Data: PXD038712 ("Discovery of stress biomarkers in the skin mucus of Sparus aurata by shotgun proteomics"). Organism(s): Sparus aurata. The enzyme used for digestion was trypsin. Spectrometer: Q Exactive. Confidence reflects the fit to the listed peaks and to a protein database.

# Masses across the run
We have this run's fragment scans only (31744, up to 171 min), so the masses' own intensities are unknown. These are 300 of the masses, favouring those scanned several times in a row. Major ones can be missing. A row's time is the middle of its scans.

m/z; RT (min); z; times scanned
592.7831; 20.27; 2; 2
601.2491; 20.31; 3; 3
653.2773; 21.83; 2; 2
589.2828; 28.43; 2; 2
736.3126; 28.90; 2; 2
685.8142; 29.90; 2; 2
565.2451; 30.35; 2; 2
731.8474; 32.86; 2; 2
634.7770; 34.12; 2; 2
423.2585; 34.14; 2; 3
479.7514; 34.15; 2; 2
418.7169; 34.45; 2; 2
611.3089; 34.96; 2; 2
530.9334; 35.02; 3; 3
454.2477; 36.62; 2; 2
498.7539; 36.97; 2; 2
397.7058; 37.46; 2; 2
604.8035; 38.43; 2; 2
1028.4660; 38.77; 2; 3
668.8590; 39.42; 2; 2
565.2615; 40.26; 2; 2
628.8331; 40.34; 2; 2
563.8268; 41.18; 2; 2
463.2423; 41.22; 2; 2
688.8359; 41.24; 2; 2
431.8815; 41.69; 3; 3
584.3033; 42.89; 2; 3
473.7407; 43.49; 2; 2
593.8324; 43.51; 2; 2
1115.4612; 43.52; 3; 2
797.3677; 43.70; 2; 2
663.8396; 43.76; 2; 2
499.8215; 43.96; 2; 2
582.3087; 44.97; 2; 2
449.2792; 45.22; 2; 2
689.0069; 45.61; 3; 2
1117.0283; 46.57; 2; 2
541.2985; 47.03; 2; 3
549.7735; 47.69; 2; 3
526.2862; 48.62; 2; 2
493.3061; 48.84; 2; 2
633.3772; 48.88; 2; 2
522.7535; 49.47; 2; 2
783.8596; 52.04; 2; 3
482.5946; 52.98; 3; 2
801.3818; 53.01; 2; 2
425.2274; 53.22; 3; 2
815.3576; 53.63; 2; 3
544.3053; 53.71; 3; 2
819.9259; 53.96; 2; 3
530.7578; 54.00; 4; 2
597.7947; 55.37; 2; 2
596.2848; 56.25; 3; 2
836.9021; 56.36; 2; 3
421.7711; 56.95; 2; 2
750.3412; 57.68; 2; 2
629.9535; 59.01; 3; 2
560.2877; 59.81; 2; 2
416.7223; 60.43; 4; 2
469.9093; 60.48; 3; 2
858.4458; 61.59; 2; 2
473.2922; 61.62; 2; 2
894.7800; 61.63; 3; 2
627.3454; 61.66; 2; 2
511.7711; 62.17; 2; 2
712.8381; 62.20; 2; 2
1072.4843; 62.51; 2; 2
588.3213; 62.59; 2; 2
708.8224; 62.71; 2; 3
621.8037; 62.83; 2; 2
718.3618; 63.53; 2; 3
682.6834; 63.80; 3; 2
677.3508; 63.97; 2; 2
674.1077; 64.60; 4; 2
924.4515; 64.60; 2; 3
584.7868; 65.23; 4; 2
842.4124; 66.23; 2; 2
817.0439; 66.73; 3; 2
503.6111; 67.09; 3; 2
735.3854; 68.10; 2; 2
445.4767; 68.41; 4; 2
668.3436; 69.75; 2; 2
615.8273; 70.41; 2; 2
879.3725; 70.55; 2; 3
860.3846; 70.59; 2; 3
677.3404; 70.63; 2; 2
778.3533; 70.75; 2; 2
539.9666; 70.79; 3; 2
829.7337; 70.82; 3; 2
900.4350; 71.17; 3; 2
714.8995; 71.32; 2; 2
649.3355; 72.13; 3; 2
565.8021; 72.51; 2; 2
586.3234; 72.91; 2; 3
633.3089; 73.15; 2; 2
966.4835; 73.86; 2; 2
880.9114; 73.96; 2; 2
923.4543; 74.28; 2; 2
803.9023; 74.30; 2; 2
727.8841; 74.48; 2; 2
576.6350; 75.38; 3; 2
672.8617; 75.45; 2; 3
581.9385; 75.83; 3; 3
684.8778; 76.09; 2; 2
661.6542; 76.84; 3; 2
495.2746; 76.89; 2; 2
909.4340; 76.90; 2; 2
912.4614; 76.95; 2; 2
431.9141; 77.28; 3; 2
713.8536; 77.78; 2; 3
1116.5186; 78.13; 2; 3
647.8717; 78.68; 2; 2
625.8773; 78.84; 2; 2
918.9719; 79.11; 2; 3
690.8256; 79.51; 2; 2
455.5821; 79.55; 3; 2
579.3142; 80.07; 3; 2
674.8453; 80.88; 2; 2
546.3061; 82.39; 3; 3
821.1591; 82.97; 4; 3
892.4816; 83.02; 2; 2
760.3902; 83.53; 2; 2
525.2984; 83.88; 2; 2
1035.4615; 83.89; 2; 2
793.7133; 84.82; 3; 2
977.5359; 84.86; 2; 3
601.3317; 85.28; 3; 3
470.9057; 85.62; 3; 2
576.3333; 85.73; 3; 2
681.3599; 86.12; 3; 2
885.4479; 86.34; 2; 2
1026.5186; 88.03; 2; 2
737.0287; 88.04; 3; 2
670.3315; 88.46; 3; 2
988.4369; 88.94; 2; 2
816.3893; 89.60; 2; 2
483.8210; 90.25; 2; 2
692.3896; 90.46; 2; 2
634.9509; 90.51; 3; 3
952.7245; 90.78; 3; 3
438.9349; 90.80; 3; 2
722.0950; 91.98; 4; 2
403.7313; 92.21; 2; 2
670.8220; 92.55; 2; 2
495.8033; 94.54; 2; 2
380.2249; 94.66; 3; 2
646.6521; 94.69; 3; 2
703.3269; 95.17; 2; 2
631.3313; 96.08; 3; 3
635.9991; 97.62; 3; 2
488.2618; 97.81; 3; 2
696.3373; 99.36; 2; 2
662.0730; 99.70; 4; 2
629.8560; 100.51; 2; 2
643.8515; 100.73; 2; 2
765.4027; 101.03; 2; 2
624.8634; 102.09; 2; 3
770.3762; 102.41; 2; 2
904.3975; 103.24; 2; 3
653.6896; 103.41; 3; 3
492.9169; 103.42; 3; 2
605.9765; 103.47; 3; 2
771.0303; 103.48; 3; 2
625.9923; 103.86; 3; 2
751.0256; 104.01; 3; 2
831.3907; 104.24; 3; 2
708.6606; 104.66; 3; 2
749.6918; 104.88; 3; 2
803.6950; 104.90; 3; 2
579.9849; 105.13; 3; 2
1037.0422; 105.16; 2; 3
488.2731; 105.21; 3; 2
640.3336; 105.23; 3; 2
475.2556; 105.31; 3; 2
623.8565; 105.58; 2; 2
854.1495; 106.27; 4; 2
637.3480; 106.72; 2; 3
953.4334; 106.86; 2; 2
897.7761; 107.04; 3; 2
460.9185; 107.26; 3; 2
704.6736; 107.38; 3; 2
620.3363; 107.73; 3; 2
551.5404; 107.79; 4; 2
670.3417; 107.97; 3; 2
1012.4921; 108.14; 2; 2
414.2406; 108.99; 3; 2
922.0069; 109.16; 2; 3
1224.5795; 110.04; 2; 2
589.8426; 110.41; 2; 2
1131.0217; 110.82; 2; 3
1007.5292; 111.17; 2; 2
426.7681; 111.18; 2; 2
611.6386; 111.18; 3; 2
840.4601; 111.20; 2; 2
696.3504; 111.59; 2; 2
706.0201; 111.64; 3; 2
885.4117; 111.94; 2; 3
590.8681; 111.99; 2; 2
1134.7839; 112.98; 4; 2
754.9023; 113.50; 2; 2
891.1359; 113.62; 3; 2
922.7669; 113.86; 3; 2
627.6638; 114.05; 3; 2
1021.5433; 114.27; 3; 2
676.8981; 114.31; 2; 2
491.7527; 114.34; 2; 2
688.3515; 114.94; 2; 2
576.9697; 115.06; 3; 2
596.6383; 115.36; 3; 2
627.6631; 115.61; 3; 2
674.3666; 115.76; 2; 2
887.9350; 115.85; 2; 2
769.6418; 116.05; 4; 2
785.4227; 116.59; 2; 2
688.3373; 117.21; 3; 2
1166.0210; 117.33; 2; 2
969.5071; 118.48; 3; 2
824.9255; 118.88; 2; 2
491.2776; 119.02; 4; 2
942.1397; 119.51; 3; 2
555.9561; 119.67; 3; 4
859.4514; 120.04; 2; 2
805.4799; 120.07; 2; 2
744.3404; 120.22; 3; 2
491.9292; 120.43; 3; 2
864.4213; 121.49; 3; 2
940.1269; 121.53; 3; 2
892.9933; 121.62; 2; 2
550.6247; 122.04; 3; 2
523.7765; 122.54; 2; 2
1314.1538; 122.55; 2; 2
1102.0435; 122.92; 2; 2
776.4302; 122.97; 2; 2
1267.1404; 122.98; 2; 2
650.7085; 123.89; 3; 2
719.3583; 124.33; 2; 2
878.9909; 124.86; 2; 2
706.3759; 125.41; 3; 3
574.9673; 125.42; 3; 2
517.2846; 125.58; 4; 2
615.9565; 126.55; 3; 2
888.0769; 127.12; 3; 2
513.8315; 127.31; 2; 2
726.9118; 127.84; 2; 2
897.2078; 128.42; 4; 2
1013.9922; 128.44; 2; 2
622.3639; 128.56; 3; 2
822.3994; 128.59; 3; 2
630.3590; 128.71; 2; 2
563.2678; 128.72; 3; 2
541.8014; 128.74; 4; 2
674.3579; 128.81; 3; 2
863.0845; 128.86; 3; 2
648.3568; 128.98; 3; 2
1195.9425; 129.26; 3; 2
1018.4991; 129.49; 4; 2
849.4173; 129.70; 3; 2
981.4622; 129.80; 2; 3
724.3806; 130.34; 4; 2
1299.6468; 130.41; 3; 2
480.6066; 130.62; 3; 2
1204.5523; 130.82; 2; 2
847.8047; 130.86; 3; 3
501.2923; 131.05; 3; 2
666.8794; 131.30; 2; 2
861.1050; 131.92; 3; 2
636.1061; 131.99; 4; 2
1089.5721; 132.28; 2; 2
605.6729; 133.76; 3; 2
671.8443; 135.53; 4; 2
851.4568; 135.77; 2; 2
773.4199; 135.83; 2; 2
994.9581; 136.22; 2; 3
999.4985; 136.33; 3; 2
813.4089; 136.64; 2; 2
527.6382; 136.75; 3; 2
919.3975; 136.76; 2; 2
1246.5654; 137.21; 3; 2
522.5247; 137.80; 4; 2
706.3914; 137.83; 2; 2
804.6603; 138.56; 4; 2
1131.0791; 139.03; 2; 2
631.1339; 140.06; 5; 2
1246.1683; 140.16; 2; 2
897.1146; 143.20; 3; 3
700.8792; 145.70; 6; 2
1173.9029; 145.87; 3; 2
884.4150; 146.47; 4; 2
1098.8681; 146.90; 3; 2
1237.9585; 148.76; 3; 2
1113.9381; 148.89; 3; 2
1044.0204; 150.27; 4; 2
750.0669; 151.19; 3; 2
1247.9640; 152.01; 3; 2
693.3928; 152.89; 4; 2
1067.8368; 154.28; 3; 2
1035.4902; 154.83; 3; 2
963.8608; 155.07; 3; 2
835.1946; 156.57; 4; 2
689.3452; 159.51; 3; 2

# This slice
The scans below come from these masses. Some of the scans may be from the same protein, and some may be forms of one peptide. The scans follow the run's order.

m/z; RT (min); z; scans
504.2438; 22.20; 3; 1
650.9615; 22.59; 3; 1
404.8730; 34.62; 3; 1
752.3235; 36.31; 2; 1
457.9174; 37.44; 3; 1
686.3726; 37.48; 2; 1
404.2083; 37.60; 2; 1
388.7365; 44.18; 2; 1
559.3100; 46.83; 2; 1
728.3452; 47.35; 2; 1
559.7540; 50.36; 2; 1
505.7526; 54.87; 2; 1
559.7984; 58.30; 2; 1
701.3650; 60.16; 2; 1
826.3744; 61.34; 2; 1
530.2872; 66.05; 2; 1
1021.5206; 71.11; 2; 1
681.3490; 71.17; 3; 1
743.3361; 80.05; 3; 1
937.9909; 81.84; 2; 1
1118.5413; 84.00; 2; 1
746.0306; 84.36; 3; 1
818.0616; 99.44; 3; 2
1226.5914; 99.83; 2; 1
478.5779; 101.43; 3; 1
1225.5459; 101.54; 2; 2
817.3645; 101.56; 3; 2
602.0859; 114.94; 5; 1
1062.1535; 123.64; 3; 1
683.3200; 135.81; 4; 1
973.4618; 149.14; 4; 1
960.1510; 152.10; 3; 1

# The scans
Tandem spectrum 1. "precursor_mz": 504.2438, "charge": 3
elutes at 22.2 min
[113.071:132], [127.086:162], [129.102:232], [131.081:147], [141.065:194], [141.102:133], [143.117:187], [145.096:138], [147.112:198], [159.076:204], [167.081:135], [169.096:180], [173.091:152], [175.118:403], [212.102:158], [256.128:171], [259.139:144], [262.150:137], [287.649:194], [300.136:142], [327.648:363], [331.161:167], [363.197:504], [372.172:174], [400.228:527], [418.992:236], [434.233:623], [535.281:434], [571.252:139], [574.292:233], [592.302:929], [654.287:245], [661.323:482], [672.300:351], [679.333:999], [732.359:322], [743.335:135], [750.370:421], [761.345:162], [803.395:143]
Suggested sequence: MPASTTTAASGTATSR - 0.99
From: Eukaryotic translation initiation factor 3 subunit L (EIF3L, A0A671XP63)
Assigned peaks: 131.08 internal AS-CO, 141.07 internal AS-H2O, 141.10 internal PA-CO, 145.10 internal TA-CO, 159.08 internal AS, 169.10 internal PA, 173.09 internal TA, 175.12 y1, 256.13 internal PAS, 259.14 y5-H2O^2+, 262.15 y2, 287.65 y6-H2O^2+, 300.14 b3, 331.16 y7-H2O^2+, 363.20 y3, 434.23 y4, 535.28 y5, 571.25 b6-H2O, 574.29 y6-H2O, 592.30 y6, 661.32 y7-H2O, 672.30 b7-H2O, 679.33 y7, 732.36 y8-H2O, 743.34 b8-H2O, 750.37 y8, 761.35 b8, 803.40 y9-H2O

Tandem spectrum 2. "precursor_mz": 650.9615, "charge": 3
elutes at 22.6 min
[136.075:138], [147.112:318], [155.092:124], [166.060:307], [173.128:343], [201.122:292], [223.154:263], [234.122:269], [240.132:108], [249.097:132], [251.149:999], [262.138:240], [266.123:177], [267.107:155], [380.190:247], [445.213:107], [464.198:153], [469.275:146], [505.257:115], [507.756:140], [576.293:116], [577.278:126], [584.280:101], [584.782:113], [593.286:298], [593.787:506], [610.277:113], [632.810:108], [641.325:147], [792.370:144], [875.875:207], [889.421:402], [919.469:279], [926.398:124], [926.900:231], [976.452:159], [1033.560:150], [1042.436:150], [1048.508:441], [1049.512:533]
Suggested sequence: VTGC[Carbamidomethyl]DGKQESPSQLSDDK - 0.99
From: Inositol polyphosphate-5-phosphatase F (INPP5F, A0A671Y1V9)
Assigned peaks: 147.11 y1, 173.13 a2, 201.12 b2, 240.13 b3-H2O, 262.14 y2, 445.21 y8^2+, 464.20 y4, 577.28 y5, 792.37 y7, 875.88 y16^2+, 889.42 y8, 926.40 y17^2+, 926.90 y17^2+ isotope, 976.45 y9
Likely co-fragmented peptide: LHETEIATQEK [z=2] - 251.15 b2, 380.19 b3, 505.26 y4, 576.29 y5, 610.28 b5, 919.47 y8, 1048.51 y9

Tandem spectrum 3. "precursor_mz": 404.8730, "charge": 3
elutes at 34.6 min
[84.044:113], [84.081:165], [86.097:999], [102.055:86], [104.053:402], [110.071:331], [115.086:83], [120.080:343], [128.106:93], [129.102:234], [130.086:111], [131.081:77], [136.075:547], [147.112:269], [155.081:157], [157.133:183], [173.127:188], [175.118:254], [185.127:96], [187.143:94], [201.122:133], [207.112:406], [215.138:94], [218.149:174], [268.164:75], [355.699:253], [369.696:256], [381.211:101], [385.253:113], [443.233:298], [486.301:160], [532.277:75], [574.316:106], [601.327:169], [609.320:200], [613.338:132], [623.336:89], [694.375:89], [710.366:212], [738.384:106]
Suggested sequence: METLHDTPIR - 0.99
From: NACHT domain-containing protein (A0A671X033)
Assigned peaks: 84.04 immonium E-H2O, 86.10 immonium L/I, 102.06 immonium E, 104.05 immonium M, 110.07 immonium H, 175.12 y1, 369.70 y6^2+, 385.25 y3, 486.30 y4, 532.28 y9-H2O^2+, 601.33 y5, 738.38 y6

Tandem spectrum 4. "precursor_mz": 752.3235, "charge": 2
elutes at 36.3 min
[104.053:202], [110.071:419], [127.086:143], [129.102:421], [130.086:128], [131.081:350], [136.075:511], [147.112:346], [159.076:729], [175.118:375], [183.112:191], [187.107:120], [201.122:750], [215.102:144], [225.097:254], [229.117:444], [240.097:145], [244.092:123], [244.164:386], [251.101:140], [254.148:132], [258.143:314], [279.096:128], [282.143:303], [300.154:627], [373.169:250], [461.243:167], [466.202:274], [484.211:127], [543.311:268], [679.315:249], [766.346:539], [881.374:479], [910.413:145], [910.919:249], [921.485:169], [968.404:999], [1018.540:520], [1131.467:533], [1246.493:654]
Suggested sequence: SAVDYSDSSMSQAR - 0.99
From: Probable cysteine--tRNA ligase, mitochondrial (cars2, A0A671U8D0)
Assigned peaks: 104.05 immonium M, 131.08 a2, 136.08 immonium Y, 159.08 b2, 175.12 y1, 187.11 internal VD-CO, 215.10 internal VD, 251.10 internal YS, 258.14 b3, 279.10 internal DY, 373.17 b4, 461.24 y4, 679.32 y6, 766.35 y7, 881.37 y8, 968.40 y9, 1131.47 y10, 1246.49 y11

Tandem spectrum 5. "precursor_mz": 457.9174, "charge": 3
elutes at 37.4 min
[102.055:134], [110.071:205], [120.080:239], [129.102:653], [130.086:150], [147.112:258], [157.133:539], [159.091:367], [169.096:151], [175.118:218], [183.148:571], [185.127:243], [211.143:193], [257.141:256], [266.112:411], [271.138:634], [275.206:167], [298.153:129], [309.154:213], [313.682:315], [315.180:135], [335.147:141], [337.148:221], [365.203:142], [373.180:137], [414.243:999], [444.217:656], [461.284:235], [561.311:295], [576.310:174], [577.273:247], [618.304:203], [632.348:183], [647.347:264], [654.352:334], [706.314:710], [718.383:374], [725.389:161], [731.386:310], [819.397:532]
Suggested sequence: TDRAPLAADWKK - 0.99
From: Phosphatidylinositol transfer protein alpha isoform (PITPNA, A0A671Y585)
Assigned peaks: 129.10 y1-H2O, 130.09 y1-NH3, 147.11 y1, 159.09 immonium W, 271.14 b5^2+, 275.21 y2, 373.18 b3, 444.22 b4, 461.28 y3, 576.31 y4, 647.35 y5, 654.35 b6, 718.38 y6, 725.39 b7

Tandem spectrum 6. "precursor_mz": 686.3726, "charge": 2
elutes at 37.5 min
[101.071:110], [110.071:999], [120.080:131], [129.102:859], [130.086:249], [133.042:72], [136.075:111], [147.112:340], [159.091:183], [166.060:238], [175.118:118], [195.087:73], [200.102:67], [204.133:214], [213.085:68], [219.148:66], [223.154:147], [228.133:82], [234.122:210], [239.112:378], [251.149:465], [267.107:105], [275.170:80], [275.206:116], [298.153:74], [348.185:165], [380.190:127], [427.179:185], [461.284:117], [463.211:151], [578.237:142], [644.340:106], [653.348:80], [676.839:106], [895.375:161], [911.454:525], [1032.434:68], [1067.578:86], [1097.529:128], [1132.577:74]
The same neutral mass as scan 5, at another charge and at about the same time. Shared peaks include scan 5's y1, y2 and y3.
Suggested sequence: TDRAPLAADWKK - 0.90
From: Phosphatidylinositol transfer protein alpha isoform (PITPNA, A0A671Y585)
Assigned peaks: 129.10 y1-H2O, 130.09 y1-NH3, 147.11 y1, 159.09 immonium W, 275.21 y2, 461.28 y3, 911.45 b9, 1097.53 b10
Likely co-fragmented peptide: LHETAAMAAQHSMVDDGSGK [z=3] - 204.13 y2, 251.15 b2, 348.19 y4, 380.19 b3, 463.21 y5, 578.24 y6, 895.38 y9, 1032.43 y10

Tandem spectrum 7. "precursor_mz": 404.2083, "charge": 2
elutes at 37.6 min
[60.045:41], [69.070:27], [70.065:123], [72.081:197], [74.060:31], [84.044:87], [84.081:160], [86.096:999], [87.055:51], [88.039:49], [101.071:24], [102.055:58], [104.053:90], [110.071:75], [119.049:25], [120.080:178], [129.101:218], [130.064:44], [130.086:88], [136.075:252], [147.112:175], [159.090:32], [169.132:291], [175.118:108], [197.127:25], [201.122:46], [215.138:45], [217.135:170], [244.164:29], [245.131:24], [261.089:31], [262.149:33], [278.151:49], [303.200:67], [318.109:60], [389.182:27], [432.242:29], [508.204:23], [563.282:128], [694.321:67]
Suggested sequence: LMMEGVK - 0.99
From: Betaine-homocysteine methyltransferase (LOC115592654, A0A671VFF0)
Assigned peaks: 72.08 immonium V, 84.04 immonium E-H2O, 84.08 immonium K-NH3, 86.10 immonium L/I, 102.06 immonium E, 104.05 immonium M, 129.10 y1-H2O, 130.09 y1-NH3, 147.11 y1, 217.14 a2, 245.13 b2, 261.09 internal ME, 303.20 y3, 318.11 internal MEG, 432.24 y4, 563.28 y5, 694.32 y6

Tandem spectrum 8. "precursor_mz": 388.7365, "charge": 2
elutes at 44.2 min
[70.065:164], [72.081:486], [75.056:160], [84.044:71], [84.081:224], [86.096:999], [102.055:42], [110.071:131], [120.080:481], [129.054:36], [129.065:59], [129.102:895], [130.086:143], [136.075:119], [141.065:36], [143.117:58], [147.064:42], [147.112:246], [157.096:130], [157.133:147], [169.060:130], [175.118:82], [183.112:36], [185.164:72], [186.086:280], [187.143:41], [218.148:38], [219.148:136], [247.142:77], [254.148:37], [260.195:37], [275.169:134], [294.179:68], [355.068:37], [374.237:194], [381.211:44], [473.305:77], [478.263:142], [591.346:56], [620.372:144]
Suggested sequence: GVFVVGAK - 0.99
From: 3-ketoacyl-CoA thiolase, mitochondrial (ACAA2, A0A0B4KJJ6)
Assigned peaks: 72.08 immonium V, 84.08 immonium K-NH3, 120.08 immonium F, 129.07 internal GA, 129.10 a2, 130.09 y1-NH3, 147.11 y1, 157.10 b2, 218.15 y2, 219.15 internal VF-CO, 247.14 internal VF, 275.17 y3, 374.24 y4, 473.31 y5, 620.37 y6

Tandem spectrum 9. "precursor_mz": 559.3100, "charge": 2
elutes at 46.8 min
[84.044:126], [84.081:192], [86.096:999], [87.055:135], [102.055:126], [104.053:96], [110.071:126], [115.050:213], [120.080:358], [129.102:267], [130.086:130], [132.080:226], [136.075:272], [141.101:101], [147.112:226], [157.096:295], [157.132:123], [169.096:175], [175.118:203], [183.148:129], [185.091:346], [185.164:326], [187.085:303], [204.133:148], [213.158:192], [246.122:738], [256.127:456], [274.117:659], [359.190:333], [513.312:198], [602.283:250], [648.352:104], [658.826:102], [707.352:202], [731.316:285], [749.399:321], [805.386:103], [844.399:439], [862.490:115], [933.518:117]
Suggested sequence: SPAITTTLEGK - 0.99
From: NEDD8-activating enzyme E1 catalytic subunit (UBA3, A0A671UFP8)
Assigned peaks: 84.04 immonium E-H2O, 84.08 immonium K-NH3, 86.10 immonium L/I, 102.06 immonium E, 129.10 y1-H2O, 130.09 y1-NH3, 147.11 y1, 157.10 a2, 185.09 b2, 204.13 y2, 256.13 b3, 648.35 y6, 749.40 y7, 862.49 y8, 933.52 y9

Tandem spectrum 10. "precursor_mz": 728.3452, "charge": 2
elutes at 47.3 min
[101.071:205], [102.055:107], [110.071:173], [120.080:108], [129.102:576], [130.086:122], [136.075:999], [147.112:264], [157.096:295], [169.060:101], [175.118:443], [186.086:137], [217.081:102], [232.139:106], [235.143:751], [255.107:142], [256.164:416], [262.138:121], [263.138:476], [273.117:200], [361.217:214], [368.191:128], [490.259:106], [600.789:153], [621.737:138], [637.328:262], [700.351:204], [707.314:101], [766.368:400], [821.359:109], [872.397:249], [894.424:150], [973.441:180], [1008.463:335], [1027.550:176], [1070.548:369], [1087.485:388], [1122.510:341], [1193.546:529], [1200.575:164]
Suggested sequence: VYANNQEFESVR - 0.99
From: Ubiquitin carboxyl-terminal hydrolase 47 (USP47, A0A671XKK5)
Assigned peaks: 101.07 immonium Q, 102.06 immonium E, 120.08 immonium F, 136.08 immonium Y, 175.12 y1, 186.09 internal AN, 217.08 internal ES, 235.14 a2, 263.14 b2, 361.22 y3, 490.26 y4, 637.33 y5, 766.37 y6, 894.42 y7, 1008.46 y8, 1122.51 y9, 1193.55 y10

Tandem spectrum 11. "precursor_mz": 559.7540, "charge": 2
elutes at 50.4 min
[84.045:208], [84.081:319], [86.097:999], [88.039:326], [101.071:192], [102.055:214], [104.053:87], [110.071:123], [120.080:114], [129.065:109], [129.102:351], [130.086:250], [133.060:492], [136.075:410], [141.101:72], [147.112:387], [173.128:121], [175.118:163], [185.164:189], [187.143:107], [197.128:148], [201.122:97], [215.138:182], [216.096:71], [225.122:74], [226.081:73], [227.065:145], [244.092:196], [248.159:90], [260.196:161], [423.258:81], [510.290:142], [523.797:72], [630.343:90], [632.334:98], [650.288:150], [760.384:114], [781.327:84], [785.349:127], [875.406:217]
Suggested sequence: DQDSYSYLK - 0.99
From: Transport and golgi organization 2 homolog (Drosophila) (TANGO2, A0A671YMG7)
Assigned peaks: 84.05 immonium Q-NH3, 84.08 immonium K-NH3, 86.10 immonium L/I, 88.04 a1, 101.07 immonium Q, 129.10 y1-H2O, 130.09 y1-NH3, 136.08 immonium Y, 147.11 y1, 216.10 a2, 226.08 b2-H2O, 227.07 b2-NH3, 244.09 b2, 260.20 y2, 423.26 y3, 510.29 y4, 760.38 y6, 875.41 y7

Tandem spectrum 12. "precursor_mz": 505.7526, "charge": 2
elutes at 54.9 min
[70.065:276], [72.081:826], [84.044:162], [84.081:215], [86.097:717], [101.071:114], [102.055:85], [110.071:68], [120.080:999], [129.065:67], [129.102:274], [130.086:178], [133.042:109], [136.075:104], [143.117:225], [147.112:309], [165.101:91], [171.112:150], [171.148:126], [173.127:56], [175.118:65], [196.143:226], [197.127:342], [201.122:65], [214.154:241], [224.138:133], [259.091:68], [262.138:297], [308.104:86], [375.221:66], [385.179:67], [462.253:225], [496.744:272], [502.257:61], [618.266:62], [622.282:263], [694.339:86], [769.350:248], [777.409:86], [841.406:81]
Suggested sequence: QLFC[Carbamidomethyl]SIDK - 0.99
From: Phosphatidylinositol transfer protein alpha isoform (PITPNA, A0A671Y585)
Assigned peaks: 84.04 immonium Q-NH3, 84.08 immonium K-NH3, 86.10 immonium L/I, 101.07 a1, 120.08 immonium F, 129.10 y1-H2O, 130.09 y1-NH3, 133.04 immonium C(cam), 147.11 y1, 173.13 internal SI-CO, 201.12 internal SI, 214.15 a2, 224.14 b2-H2O, 262.14 y2, 308.10 internal FC[Carbamidomethyl], 375.22 y3, 385.18 y6^2+, 462.25 y4, 496.74 precursor-H2O^2+, 618.27 b5-H2O, 622.28 y5, 769.35 y6

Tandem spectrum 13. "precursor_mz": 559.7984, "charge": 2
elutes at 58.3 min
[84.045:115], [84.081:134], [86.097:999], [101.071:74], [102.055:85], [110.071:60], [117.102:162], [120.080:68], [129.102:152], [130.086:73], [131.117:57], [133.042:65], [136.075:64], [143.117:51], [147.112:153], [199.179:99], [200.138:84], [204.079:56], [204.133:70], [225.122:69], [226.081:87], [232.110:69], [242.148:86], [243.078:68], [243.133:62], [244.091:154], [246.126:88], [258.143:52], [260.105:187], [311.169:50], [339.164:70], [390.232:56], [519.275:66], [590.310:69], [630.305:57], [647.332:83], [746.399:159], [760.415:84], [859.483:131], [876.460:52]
Suggested sequence: VC[Carbamidomethyl]LGVSDLQK - 0.90
From: Glyoxalase domain-containing protein 4 (GLOD4, A0A671TI13)
Assigned peaks: 84.05 immonium Q-NH3, 84.08 immonium K-NH3, 86.10 immonium L/I, 101.07 immonium Q, 129.10 y1-H2O, 130.09 y1-NH3, 133.04 immonium C(cam), 147.11 y1, 232.11 a2, 242.15 internal LQ, 258.14 y2-NH3, 260.11 b2, 590.31 y5, 746.40 y7, 859.48 y8

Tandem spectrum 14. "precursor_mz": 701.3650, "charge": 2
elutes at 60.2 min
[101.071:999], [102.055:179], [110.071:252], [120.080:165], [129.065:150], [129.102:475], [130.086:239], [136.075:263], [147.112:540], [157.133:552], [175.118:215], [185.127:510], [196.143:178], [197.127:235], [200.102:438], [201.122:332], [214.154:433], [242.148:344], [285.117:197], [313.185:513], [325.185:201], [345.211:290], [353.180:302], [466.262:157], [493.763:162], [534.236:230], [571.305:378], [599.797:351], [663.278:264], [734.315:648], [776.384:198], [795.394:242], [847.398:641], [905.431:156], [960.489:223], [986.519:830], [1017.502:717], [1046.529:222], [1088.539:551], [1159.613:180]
Suggested sequence: LAQAGLLAEEEEK isolated at M+1 - 0.90
From: DEF6 guanine nucleotide exchange factor a (DEF6, A0A671YMX4)
Assigned peaks: 101.07 immonium Q, 102.06 immonium E, 129.07 internal AG, 129.10 y1-H2O, 130.09 y1-NH3, 147.11 y1, 157.13 a2, 185.13 b2, 200.10 internal AQ, 242.15 internal AGL, 313.19 b3, 534.24 y4, 599.80 y11-H2O^2+, 663.28 y5, 734.32 y6, 847.40 y7, 960.49 y8, 1017.50 y9, 1088.54 y10

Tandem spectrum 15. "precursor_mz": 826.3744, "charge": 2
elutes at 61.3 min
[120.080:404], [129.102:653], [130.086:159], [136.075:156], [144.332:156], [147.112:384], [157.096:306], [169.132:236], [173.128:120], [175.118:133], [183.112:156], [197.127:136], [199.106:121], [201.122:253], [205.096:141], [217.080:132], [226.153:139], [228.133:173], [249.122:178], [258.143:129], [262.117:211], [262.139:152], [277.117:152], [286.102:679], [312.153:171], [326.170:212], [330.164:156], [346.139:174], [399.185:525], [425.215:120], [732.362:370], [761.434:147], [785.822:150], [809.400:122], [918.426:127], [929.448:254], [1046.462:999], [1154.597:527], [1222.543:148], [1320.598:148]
Suggested sequence: FGGAADSQGEPWSTNK - 0.90
From: Probable cysteine--tRNA ligase, mitochondrial (cars2, A0A671U8D0)
Assigned peaks: 120.08 immonium F, 129.10 y1-H2O, 130.09 y1-NH3, 147.11 y1, 205.10 b2, 262.12 b3, 732.36 y6, 918.43 y8

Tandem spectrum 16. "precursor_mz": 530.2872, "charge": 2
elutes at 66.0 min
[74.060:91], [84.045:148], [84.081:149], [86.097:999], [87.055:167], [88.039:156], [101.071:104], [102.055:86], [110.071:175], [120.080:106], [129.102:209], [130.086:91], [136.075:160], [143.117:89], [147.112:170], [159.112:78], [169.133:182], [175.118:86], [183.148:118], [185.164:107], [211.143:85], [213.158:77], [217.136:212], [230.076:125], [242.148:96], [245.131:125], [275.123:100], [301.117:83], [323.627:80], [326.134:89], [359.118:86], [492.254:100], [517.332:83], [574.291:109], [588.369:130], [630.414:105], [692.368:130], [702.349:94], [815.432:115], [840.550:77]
Suggested sequence: NDEILQSLK - 0.98
From: Uncharacterized protein (A0ACD6B6X9)
Assigned peaks: 84.05 immonium E-H2O, 84.08 immonium K-NH3, 86.10 immonium L/I, 87.06 a1, 88.04 immonium D, 101.07 immonium Q, 102.06 immonium E, 129.10 y1-H2O, 130.09 y1-NH3, 147.11 y1, 230.08 b2, 359.12 b3, 588.37 y5

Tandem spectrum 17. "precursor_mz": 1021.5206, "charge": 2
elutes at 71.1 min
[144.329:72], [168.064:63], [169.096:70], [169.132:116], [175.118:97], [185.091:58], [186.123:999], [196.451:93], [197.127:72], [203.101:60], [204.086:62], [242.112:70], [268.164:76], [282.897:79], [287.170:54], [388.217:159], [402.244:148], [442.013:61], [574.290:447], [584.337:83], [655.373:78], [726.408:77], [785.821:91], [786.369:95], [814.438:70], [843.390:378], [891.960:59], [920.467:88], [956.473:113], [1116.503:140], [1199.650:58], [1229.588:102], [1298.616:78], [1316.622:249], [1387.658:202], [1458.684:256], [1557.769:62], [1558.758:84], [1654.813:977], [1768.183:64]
Suggested sequence: TTGKPVAASLC[Carbamidomethyl]IGPDGDLNR - 0.99
From: Betaine-homocysteine methyltransferase (LOC115592654, A0A671VFF0)
Assigned peaks: 169.13 internal PV-CO, 175.12 y1, 185.09 b2-H2O, 186.12 internal GK, 197.13 internal PV, 203.10 b2, 242.11 b3-H2O, 268.16 internal PVA, 287.17 internal TGK, 388.22 b4, 402.24 y3, 574.29 y5, 584.34 b6, 655.37 b7, 726.41 b8, 786.37 y7, 843.39 y8, 891.96 y17^2+, 920.47 y18^2+, 956.47 y9, 1116.50 y10, 1199.65 b12, 1229.59 y11, 1298.62 y12-H2O, 1316.62 y12, 1387.66 y13, 1458.68 y14, 1557.77 y15, 1654.81 y16

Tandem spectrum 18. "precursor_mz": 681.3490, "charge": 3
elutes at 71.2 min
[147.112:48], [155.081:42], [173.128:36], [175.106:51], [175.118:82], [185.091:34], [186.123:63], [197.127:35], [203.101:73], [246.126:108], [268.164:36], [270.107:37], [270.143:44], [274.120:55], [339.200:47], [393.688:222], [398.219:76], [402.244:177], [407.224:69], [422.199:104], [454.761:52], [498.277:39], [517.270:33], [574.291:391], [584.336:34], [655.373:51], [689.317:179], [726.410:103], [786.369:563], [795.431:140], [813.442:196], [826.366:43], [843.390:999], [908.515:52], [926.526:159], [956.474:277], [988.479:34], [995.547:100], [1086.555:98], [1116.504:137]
The same neutral mass as scan 17, at another charge and at about the same time. The peaks in common include scan 17's b8, y1, y3, y5, y7, y8, y9 and y10.
Suggested sequence: TTGKPVAASLC[Carbamidomethyl]IGPDGDLNR - 0.99
From: Betaine-homocysteine methyltransferase (LOC115592654, A0A671VFF0)
Assigned peaks: 155.08 internal GP, 175.11 a2, 175.12 y1, 185.09 b2-H2O, 186.12 internal GK, 197.13 internal PV, 203.10 b2, 246.13 internal LC[Carbamidomethyl]-CO, 268.16 internal PVA, 270.11 internal GPD, 274.12 internal LC[Carbamidomethyl], 339.20 internal PVAA, 393.69 y7^2+, 398.22 b9-H2O^2+, 402.24 y3, 407.22 b9^2+, 422.20 y8^2+, 454.76 b10-H2O^2+, 517.27 y4, 574.29 y5, 584.34 b6, 655.37 b7, 689.32 y6, 726.41 b8, 786.37 y7, 795.43 b9-H2O, 813.44 b9, 826.37 y8-NH3, 843.39 y8, 908.52 b10-H2O, 926.53 b10, 956.47 y9, 1086.56 b11, 1116.50 y10

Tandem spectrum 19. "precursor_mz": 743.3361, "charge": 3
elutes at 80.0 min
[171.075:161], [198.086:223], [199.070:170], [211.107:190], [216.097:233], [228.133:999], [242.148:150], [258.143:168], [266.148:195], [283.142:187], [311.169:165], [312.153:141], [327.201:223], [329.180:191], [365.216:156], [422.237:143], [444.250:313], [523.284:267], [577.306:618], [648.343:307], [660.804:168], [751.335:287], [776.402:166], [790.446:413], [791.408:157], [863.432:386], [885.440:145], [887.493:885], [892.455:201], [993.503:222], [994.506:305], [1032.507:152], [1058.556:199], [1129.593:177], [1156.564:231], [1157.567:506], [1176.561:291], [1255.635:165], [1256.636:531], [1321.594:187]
Suggested sequence: ESEVVLC[Carbamidomethyl]GGSESMSQAPYAAR - 0.60
From: 3-ketoacyl-CoA thiolase, mitochondrial (ACAA2, A0A0B4KJJ6), if the peptide is right
Assigned peaks: 199.07 b2-H2O, 577.31 y5, 648.34 y6, 776.40 y7, 863.43 y8

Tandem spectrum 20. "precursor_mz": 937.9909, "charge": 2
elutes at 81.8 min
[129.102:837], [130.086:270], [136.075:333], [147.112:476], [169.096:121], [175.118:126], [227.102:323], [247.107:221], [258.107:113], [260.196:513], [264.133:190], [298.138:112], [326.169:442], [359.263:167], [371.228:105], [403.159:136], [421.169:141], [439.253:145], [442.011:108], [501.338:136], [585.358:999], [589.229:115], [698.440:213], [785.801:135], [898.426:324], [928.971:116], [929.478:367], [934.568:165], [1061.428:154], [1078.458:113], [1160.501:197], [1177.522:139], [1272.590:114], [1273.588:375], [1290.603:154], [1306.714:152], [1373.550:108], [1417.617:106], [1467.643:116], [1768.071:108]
Suggested sequence: QYEQQTYHVIPEVIK - 0.90
From: Eukaryotic translation initiation factor 3 subunit L (EIF3L, A0A671XP63)
Assigned peaks: 129.10 y1-H2O, 130.09 y1-NH3, 136.08 immonium Y, 147.11 y1, 227.10 internal PE, 258.11 internal EQ, 260.20 y2, 264.13 a2, 326.17 internal PEV, 359.26 y3, 403.16 b3-H2O, 421.17 b3, 439.25 internal VIPE, 585.36 y5, 698.44 y6, 928.97 precursor-H2O^2+, 934.57 y8, 1061.43 b8-NH3, 1078.46 b8, 1160.50 b9-NH3, 1177.52 b9, 1272.59 b10-H2O, 1273.59 b10-NH3, 1290.60 b10

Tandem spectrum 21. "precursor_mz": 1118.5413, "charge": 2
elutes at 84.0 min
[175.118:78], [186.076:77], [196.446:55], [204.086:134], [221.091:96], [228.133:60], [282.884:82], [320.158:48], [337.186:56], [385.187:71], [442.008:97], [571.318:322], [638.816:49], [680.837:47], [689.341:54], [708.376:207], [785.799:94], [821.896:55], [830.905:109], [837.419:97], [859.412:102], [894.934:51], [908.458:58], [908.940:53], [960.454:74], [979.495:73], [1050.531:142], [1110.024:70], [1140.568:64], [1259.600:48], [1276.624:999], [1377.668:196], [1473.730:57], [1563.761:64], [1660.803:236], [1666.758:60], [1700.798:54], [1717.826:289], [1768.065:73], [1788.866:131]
Suggested sequence: GYVQAGPWTPEAAAEHPEAVR - 0.99
From: Betaine-homocysteine methyltransferase (LOC115592654, A0A671VFF0)
Assigned peaks: 175.12 y1, 221.09 b2, 228.13 internal VQ, 320.16 b3, 385.19 internal PWT, 571.32 y5, 638.82 y12^2+, 689.34 y13^2+, 708.38 y6, 821.90 y15-H2O^2+, 830.91 y15^2+, 837.42 y7, 859.41 b8, 894.93 y17^2+, 908.46 y8, 960.45 b9, 979.50 y9, 1050.53 y10, 1110.02 precursor-NH3^2+, 1259.60 y12-NH3, 1276.62 y12, 1377.67 y13, 1563.76 y14, 1660.80 y15, 1700.80 y16-NH3, 1717.83 y16, 1788.87 y17

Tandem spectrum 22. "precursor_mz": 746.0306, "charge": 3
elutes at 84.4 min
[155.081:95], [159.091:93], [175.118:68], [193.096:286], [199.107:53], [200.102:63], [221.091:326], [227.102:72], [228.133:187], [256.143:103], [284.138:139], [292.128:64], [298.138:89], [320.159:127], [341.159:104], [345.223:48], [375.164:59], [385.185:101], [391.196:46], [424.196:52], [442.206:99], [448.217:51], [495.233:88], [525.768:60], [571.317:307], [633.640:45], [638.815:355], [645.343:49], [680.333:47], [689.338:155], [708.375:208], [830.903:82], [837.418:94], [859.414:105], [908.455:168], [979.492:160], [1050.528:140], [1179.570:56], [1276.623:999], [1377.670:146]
The same neutral mass as scan 21, in a different charge state and at about the same time. Recurring here: that scan's y8, y9, y10, y12, y12^2+, y13, y13^2+ and y15^2+.
Suggested sequence: GYVQAGPWTPEAAAEHPEAVR - 0.99
From: Betaine-homocysteine methyltransferase (LOC115592654, A0A671VFF0)
Assigned peaks: 155.08 internal GP, 159.09 immonium W, 175.12 y1, 193.10 a2, 199.11 internal TP, 200.10 internal QA, 221.09 b2, 227.10 internal PE, 228.13 internal VQ, 256.14 internal PW-CO, 284.14 internal PW, 298.14 internal PEA, 320.16 b3, 341.16 internal GPW, 345.22 y3, 385.19 internal PWT, 391.20 internal YVQ, 442.21 internal GPWT, 448.22 b4, 525.77 y10^2+, 571.32 y5, 638.82 y12^2+, 680.33 y13-H2O^2+, 689.34 y13^2+, 708.38 y6, 830.90 y15^2+, 837.42 y7, 859.41 b8, 908.46 y8, 979.49 y9, 1050.53 y10, 1179.57 y11, 1276.62 y12, 1377.67 y13

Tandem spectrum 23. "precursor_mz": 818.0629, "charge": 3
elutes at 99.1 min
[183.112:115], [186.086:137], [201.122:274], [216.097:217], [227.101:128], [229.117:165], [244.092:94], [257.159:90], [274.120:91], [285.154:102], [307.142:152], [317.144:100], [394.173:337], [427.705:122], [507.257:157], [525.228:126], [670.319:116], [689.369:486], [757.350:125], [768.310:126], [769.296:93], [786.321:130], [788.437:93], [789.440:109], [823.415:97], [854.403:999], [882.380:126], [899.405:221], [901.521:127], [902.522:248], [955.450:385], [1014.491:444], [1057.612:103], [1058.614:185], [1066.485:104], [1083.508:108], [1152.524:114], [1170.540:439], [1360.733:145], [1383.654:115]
Suggested sequence: EVANEGDALVAGGVSQTPSYLSC[Carbamidomethyl]K - 0.99
From: Betaine-homocysteine methyltransferase (LOC115592654, A0A671VFF0)
Assigned peaks: 186.09 internal AN, 201.12 a2, 216.10 internal SQ, 229.12 b2, 244.09 internal NE, 285.15 internal VAN, 307.14 y2, 317.14 internal SQT, 394.17 y3, 427.71 y7^2+, 507.26 y4, 525.23 b5-H2O, 670.32 y5, 757.35 y6, 768.31 b8-H2O, 769.30 b8-NH3, 786.32 b8, 854.40 y7, 882.38 b9-NH3, 899.41 b9, 955.45 y8, 1066.49 y9-NH3, 1083.51 y9, 1152.52 y10-H2O, 1170.54 y10, 1383.65 y13

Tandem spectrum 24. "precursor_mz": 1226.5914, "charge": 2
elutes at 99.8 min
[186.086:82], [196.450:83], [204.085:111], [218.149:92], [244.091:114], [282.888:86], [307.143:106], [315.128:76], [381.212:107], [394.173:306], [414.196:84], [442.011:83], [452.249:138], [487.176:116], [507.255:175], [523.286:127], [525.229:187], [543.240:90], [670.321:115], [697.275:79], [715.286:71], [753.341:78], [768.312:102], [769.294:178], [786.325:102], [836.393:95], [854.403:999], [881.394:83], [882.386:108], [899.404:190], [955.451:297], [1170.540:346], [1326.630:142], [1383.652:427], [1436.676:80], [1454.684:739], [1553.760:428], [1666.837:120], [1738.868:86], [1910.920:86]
The same neutral mass as scan 23, in a different charge state. Shared peaks include that scan's y2, y3, y4, y5, y7, y8, y10 and y13.
Suggested sequence: EVANEGDALVAGGVSQTPSYLSC[Carbamidomethyl]K - 0.99
From: Betaine-homocysteine methyltransferase (LOC115592654, A0A671VFF0)
Assigned peaks: 186.09 internal AN, 244.09 internal NE, 307.14 y2, 315.13 internal ANE, 394.17 y3, 414.20 b4, 507.26 y4, 525.23 b5-H2O, 543.24 b5, 670.32 y5, 697.28 b7-H2O, 715.29 b7, 768.31 b8-H2O, 769.29 b8-NH3, 786.33 b8, 836.39 y7-H2O, 854.40 y7, 881.39 b9-H2O, 882.39 b9-NH3, 899.40 b9, 955.45 y8, 1170.54 y10, 1326.63 y12, 1383.65 y13, 1436.68 y14-H2O, 1454.68 y14, 1553.76 y15, 1666.84 y16

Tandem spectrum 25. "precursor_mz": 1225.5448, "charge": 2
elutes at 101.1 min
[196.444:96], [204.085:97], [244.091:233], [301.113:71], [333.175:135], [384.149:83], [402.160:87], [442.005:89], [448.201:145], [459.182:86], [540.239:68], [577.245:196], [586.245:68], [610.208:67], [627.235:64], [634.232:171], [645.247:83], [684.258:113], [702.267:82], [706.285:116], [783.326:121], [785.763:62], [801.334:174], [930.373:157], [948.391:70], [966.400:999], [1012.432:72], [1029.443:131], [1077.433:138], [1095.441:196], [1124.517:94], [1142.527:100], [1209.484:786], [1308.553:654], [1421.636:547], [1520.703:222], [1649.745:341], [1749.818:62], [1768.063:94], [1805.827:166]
Suggested sequence: DQTGGGEGVEVLVNEPYEEDGEK - 0.98
From: Phosphatidylinositol transfer protein alpha isoform (PITPNA, A0A671Y585)
Assigned peaks: 244.09 b2, 301.11 internal GGGE, 333.18 y3, 384.15 b4-H2O, 402.16 b4, 448.20 y4, 459.18 b5, 577.25 y5, 627.24 b7-H2O, 634.23 internal PYEED, 645.25 b7, 684.26 b8-H2O, 702.27 b8, 706.29 y6, 783.33 b9-H2O, 801.33 b9, 930.37 b10, 948.39 y8-H2O, 966.40 y8, 1029.44 b11, 1077.43 y9-H2O, 1095.44 y9, 1124.52 b12-H2O, 1142.53 b12, 1209.48 y10, 1308.55 y11, 1421.64 y12, 1520.70 y13, 1649.75 y14, 1805.83 y16

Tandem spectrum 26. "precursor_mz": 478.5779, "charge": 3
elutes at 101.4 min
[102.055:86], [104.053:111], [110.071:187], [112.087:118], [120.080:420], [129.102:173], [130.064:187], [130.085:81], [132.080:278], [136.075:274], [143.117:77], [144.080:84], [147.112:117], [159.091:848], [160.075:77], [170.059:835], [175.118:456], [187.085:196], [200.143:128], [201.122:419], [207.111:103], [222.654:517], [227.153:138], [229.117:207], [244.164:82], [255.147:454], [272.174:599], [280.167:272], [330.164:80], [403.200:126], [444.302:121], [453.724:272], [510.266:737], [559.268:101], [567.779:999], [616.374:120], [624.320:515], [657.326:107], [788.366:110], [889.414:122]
Suggested sequence: WIDLTMDDIRR - 0.99
From: Phosphatidylinositol transfer protein alpha isoform (PITPNA, A0A671Y585)
Assigned peaks: 104.05 immonium M, 112.09 immonium R-NH3, 159.09 immonium W, 175.12 y1, 201.12 internal ID-CO, 222.65 y3^2+, 229.12 internal ID, 272.17 a2, 280.17 y4^2+, 330.16 internal DLT, 403.20 y6^2+, 444.30 y3, 453.72 y7^2+, 510.27 y8^2+, 559.27 y9-NH3^2+, 567.78 y9^2+, 624.32 y10^2+, 657.33 y5-NH3, 788.37 y6-NH3, 889.41 y7-NH3

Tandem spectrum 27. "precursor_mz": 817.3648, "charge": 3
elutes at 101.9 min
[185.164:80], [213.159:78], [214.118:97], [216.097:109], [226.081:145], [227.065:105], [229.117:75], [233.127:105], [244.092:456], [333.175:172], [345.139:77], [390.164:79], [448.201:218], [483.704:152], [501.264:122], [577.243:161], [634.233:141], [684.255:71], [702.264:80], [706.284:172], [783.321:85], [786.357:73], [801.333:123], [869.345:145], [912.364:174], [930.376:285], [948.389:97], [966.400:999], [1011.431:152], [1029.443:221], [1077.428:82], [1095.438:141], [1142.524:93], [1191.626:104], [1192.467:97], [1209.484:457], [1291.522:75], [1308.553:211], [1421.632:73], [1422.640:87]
The same neutral mass as scan 25, at another charge. Shared peaks include scan 25's y4, y5, y6, y8, y9, y10, y11 and y12.
Suggested sequence: DQTGGGEGVEVLVNEPYEEDGEK - 0.99
From: Phosphatidylinositol transfer protein alpha isoform (PITPNA, A0A671Y585)
Assigned peaks: 185.16 internal VL-CO, 213.16 internal VL, 214.12 internal VN, 216.10 a2, 226.08 b2-H2O, 227.07 b2-NH3, 229.12 internal VE, 244.09 b2, 333.18 y3, 345.14 b3, 390.16 internal EPY, 448.20 y4, 483.70 y8^2+, 577.24 y5, 634.23 internal PYEED, 684.26 b8-H2O, 702.26 b8, 706.28 y6, 783.32 b9-H2O, 801.33 b9, 869.35 y7, 912.36 b10-H2O, 930.38 b10, 948.39 y8-H2O, 966.40 y8, 1011.43 b11-H2O, 1029.44 b11, 1077.43 y9-H2O, 1095.44 y9, 1142.52 b12, 1192.47 y10-NH3, 1209.48 y10, 1291.52 y11-NH3, 1308.55 y11, 1421.63 y12, 1422.64 y12 isotope

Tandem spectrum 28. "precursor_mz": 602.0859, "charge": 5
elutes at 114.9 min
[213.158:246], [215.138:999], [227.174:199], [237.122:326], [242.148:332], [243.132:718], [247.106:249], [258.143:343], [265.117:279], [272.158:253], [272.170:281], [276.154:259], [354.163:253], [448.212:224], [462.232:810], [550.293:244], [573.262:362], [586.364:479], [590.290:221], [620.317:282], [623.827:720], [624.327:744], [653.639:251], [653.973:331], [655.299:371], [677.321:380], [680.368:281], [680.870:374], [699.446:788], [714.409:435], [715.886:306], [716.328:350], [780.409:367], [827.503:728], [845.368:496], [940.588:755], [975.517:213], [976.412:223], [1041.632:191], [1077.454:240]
Suggested sequence: IETWHKPDMGNLENVHGLEESQWEK - 0.90
From: Phosphatidylinositol transfer protein alpha isoform (PITPNA, A0A671Y585)
Assigned peaks: 215.14 a2, 243.13 b2, 258.14 y2-H2O, 276.15 y2, 462.23 y3, 573.26 y4-NH3, 590.29 y4, 653.64 b17^3+, 653.97 b17^3+ isotope, 655.30 b11^2+, 677.32 y5
Likely co-fragmented peptide: YTLQINILAR [z=2] - 265.12 b2, 586.36 y5, 699.45 y6, 827.50 y7, 940.59 y8, 1041.63 y9

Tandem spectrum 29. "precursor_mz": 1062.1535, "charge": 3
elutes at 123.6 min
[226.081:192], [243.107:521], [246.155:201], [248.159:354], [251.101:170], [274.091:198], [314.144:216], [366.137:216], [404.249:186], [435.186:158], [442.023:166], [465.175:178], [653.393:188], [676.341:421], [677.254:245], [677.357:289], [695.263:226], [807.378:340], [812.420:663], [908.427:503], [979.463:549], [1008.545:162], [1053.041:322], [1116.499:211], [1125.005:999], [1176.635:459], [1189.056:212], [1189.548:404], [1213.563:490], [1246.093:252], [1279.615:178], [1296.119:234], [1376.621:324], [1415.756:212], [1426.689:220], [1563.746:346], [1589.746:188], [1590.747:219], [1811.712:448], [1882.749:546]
Suggested sequence: DYWETLKPASGRPMC[Carbamidomethyl]PSMSTPDSWGVTK - 0.90
From: Betaine-homocysteine methyltransferase (LOC115592654, A0A671VFF0)
Assigned peaks: 248.16 y2, 251.10 a2, 404.25 y4, 465.18 b3, 677.25 b5-H2O, 677.36 y6, 695.26 b5, 1116.50 y21-NH3^2+, 1125.01 y21^2+, 1189.06 y22^2+, 1189.55 y22^2+ isotope, 1296.12 y24^2+

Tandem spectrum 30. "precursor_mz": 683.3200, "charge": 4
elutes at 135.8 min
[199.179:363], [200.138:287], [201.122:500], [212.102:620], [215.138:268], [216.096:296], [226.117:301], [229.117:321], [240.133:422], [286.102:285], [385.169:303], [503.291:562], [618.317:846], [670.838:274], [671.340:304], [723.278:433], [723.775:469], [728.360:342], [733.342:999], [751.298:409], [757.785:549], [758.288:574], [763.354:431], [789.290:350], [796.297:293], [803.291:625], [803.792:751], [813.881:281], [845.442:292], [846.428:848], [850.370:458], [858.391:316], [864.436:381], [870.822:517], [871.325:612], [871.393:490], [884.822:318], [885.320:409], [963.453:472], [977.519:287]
Suggested sequence: EKPFGETSLDGDNPEHIQWVFER - 0.90
From: NEDD8-activating enzyme E1 catalytic subunit (UBA3, A0A671UFP8)
Assigned peaks: 226.12 y3^2+, 240.13 b2-H2O, 670.84 y10^2+, 671.34 y10^2+ isotope, 813.88 y13^2+, 846.43 y6-H2O, 858.39 b8-H2O, 864.44 y6, 871.39 y14^2+, 977.52 y7

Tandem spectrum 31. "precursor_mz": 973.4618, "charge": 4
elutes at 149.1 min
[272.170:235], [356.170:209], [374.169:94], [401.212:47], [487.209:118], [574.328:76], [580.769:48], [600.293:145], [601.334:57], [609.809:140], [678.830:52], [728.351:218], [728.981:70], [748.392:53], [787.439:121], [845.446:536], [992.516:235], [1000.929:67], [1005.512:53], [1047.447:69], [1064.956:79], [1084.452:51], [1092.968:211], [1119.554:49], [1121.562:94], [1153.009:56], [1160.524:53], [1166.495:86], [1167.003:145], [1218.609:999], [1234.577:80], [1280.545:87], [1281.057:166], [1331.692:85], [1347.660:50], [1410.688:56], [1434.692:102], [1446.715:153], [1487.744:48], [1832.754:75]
Suggested sequence: AHFMIQPLAYHTPDC[Carbamidomethyl]GC[Carbamidomethyl]QGFIDLPEFPFSLEPR - 0.99
From: Betaine-homocysteine methyltransferase (LOC115592654, A0A671VFF0)
Assigned peaks: 272.17 y2, 356.17 b3, 374.17 internal PEF, 401.21 y3, 487.21 b4, 600.29 b5, 609.81 y10^2+, 728.35 b6, 728.98 b19^3+, 748.39 y6, 845.45 y7, 992.52 y8, 1084.45 b19-NH3^2+, 1092.97 b19^2+, 1121.56 y9, 1166.50 b20^2+, 1167.00 b20^2+ isotope, 1218.61 y10, 1280.55 b22^2+, 1281.06 b22^2+ isotope, 1331.69 y11, 1410.69 b12, 1446.72 y12

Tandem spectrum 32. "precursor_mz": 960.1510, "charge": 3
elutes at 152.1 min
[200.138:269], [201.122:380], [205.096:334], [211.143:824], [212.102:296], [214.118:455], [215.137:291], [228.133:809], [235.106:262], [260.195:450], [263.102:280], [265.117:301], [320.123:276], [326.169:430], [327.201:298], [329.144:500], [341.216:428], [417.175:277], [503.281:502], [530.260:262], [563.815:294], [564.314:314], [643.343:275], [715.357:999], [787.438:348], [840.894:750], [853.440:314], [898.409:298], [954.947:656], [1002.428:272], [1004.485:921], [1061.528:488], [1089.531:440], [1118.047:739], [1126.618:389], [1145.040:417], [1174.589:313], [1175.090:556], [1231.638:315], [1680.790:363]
Suggested sequence: GFDPLLNLVLDGTIEYMRDPDDQLK isolated at M+1 - 0.90
From: U6 snRNA-associated Sm-like protein LSm7 (LSM7, A0A671YX64)
Assigned peaks: 200.14 internal LN-CO, 205.10 b2, 211.14 internal PL, 215.14 internal TI, 228.13 internal LN, 235.11 internal FD-CO, 260.20 y2, 263.10 internal FD, 320.12 b3, 326.17 internal DPL, 327.20 internal NLV, 341.22 internal LLN, 417.18 b4, 503.28 y4, 530.26 b5, 643.34 b6, 715.36 y6, 840.89 y14^2+, 853.44 b8-NH3, 898.41 y15^2+, 954.95 y16^2+, 1004.49 y17^2+, 1118.05 y19^2+, 1174.59 y20^2+, 1175.09 y20^2+ isotope, 1680.79 y14

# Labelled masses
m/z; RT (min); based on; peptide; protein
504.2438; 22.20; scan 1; MPASTTTAASGTATSR; EIF3L
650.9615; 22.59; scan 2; VTGC[Carbamidomethyl]DGKQESPSQLSDDK; INPP5F
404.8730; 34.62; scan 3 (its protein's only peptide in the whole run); METLHDTPIR; NACHT domain-containing protein (A0A671X033) (rests on one peptide)
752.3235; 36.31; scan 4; SAVDYSDSSMSQAR; cars2
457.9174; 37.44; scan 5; TDRAPLAADWKK; PITPNA
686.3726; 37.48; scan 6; TDRAPLAADWKK; PITPNA
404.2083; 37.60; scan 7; LMMEGVK; Betaine-homocysteine methyltransferase (A0A671VFF0)
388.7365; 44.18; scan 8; GVFVVGAK; ACAA2
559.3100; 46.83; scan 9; SPAITTTLEGK; UBA3
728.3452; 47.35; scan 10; VYANNQEFESVR; USP47
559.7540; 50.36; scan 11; DQDSYSYLK; TANGO2
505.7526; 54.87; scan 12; QLFC[Carbamidomethyl]SIDK; PITPNA
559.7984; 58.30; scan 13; VC[Carbamidomethyl]LGVSDLQK; GLOD4
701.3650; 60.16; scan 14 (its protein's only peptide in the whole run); LAQAGLLAEEEEK isolated at M+1; DEF6 (rests on one peptide)
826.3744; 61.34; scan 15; FGGAADSQGEPWSTNK; cars2
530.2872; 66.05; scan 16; NDEILQSLK; Uncharacterized protein (A0ACD6B6X9)
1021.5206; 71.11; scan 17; TTGKPVAASLC[Carbamidomethyl]IGPDGDLNR; Betaine-homocysteine methyltransferase (A0A671VFF0)
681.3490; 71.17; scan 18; TTGKPVAASLC[Carbamidomethyl]IGPDGDLNR; Betaine-homocysteine methyltransferase (A0A671VFF0)
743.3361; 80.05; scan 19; ESEVVLC[Carbamidomethyl]GGSESMSQAPYAAR (uncertain); ACAA2, if the peptide is right
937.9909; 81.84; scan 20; QYEQQTYHVIPEVIK; EIF3L
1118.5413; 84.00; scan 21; GYVQAGPWTPEAAAEHPEAVR; Betaine-homocysteine methyltransferase (A0A671VFF0)
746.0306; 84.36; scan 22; GYVQAGPWTPEAAAEHPEAVR; Betaine-homocysteine methyltransferase (A0A671VFF0)
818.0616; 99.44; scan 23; EVANEGDALVAGGVSQTPSYLSC[Carbamidomethyl]K; Betaine-homocysteine methyltransferase (A0A671VFF0)
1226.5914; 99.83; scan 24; EVANEGDALVAGGVSQTPSYLSC[Carbamidomethyl]K; Betaine-homocysteine methyltransferase (A0A671VFF0)
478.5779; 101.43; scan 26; WIDLTMDDIRR; PITPNA
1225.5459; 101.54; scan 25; DQTGGGEGVEVLVNEPYEEDGEK; PITPNA
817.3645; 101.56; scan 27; DQTGGGEGVEVLVNEPYEEDGEK; PITPNA
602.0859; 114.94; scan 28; IETWHKPDMGNLENVHGLEESQWEK; PITPNA
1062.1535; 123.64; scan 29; DYWETLKPASGRPMC[Carbamidomethyl]PSMSTPDSWGVTK; Betaine-homocysteine methyltransferase (A0A671VFF0)
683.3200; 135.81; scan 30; EKPFGETSLDGDNPEHIQWVFER; UBA3
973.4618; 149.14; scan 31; AHFMIQPLAYHTPDC[Carbamidomethyl]GC[Carbamidomethyl]QGFIDLPEFPFSLEPR; Betaine-homocysteine methyltransferase (A0A671VFF0)
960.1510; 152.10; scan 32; GFDPLLNLVLDGTIEYMRDPDDQLK isolated at M+1; LSM7

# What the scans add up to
- Scans 1 and 20: 2 peptides of Eukaryotic translation initiation factor 3 subunit L (EIF3L, A0A671XP63). These scans cover residues 42-56 and 546-561 of its 561 residues.
- Scans 4 and 15: 2 peptides of Probable cysteine--tRNA ligase, mitochondrial (cars2, A0A671U8D0). These scans cover residues 218-233 and 366-379 of its 593 residues.
- Scans 5, 6, 12, 25, 26, 27 and 28: 5 peptides of Phosphatidylinositol transfer protein alpha isoform (PITPNA, A0A671Y585). These scans cover residues 31-53, 102-126, 158-169 and 217-235 of its 259 residues.
- Scans 7, 17, 18, 21, 22, 23, 24, 29 and 31: 6 peptides of Betaine-homocysteine methyltransferase (LOC115592654, A0A671VFF0). These scans cover residues 74-94, 144-167, 211-230, 265-271, 277-309 and 385-412 of its 440 residues.
- Scans 9 and 30: 2 peptides of NEDD8-activating enzyme E1 catalytic subunit (UBA3, A0A671UFP8). These scans cover residues 261-283 and 398-408 of its 462 residues.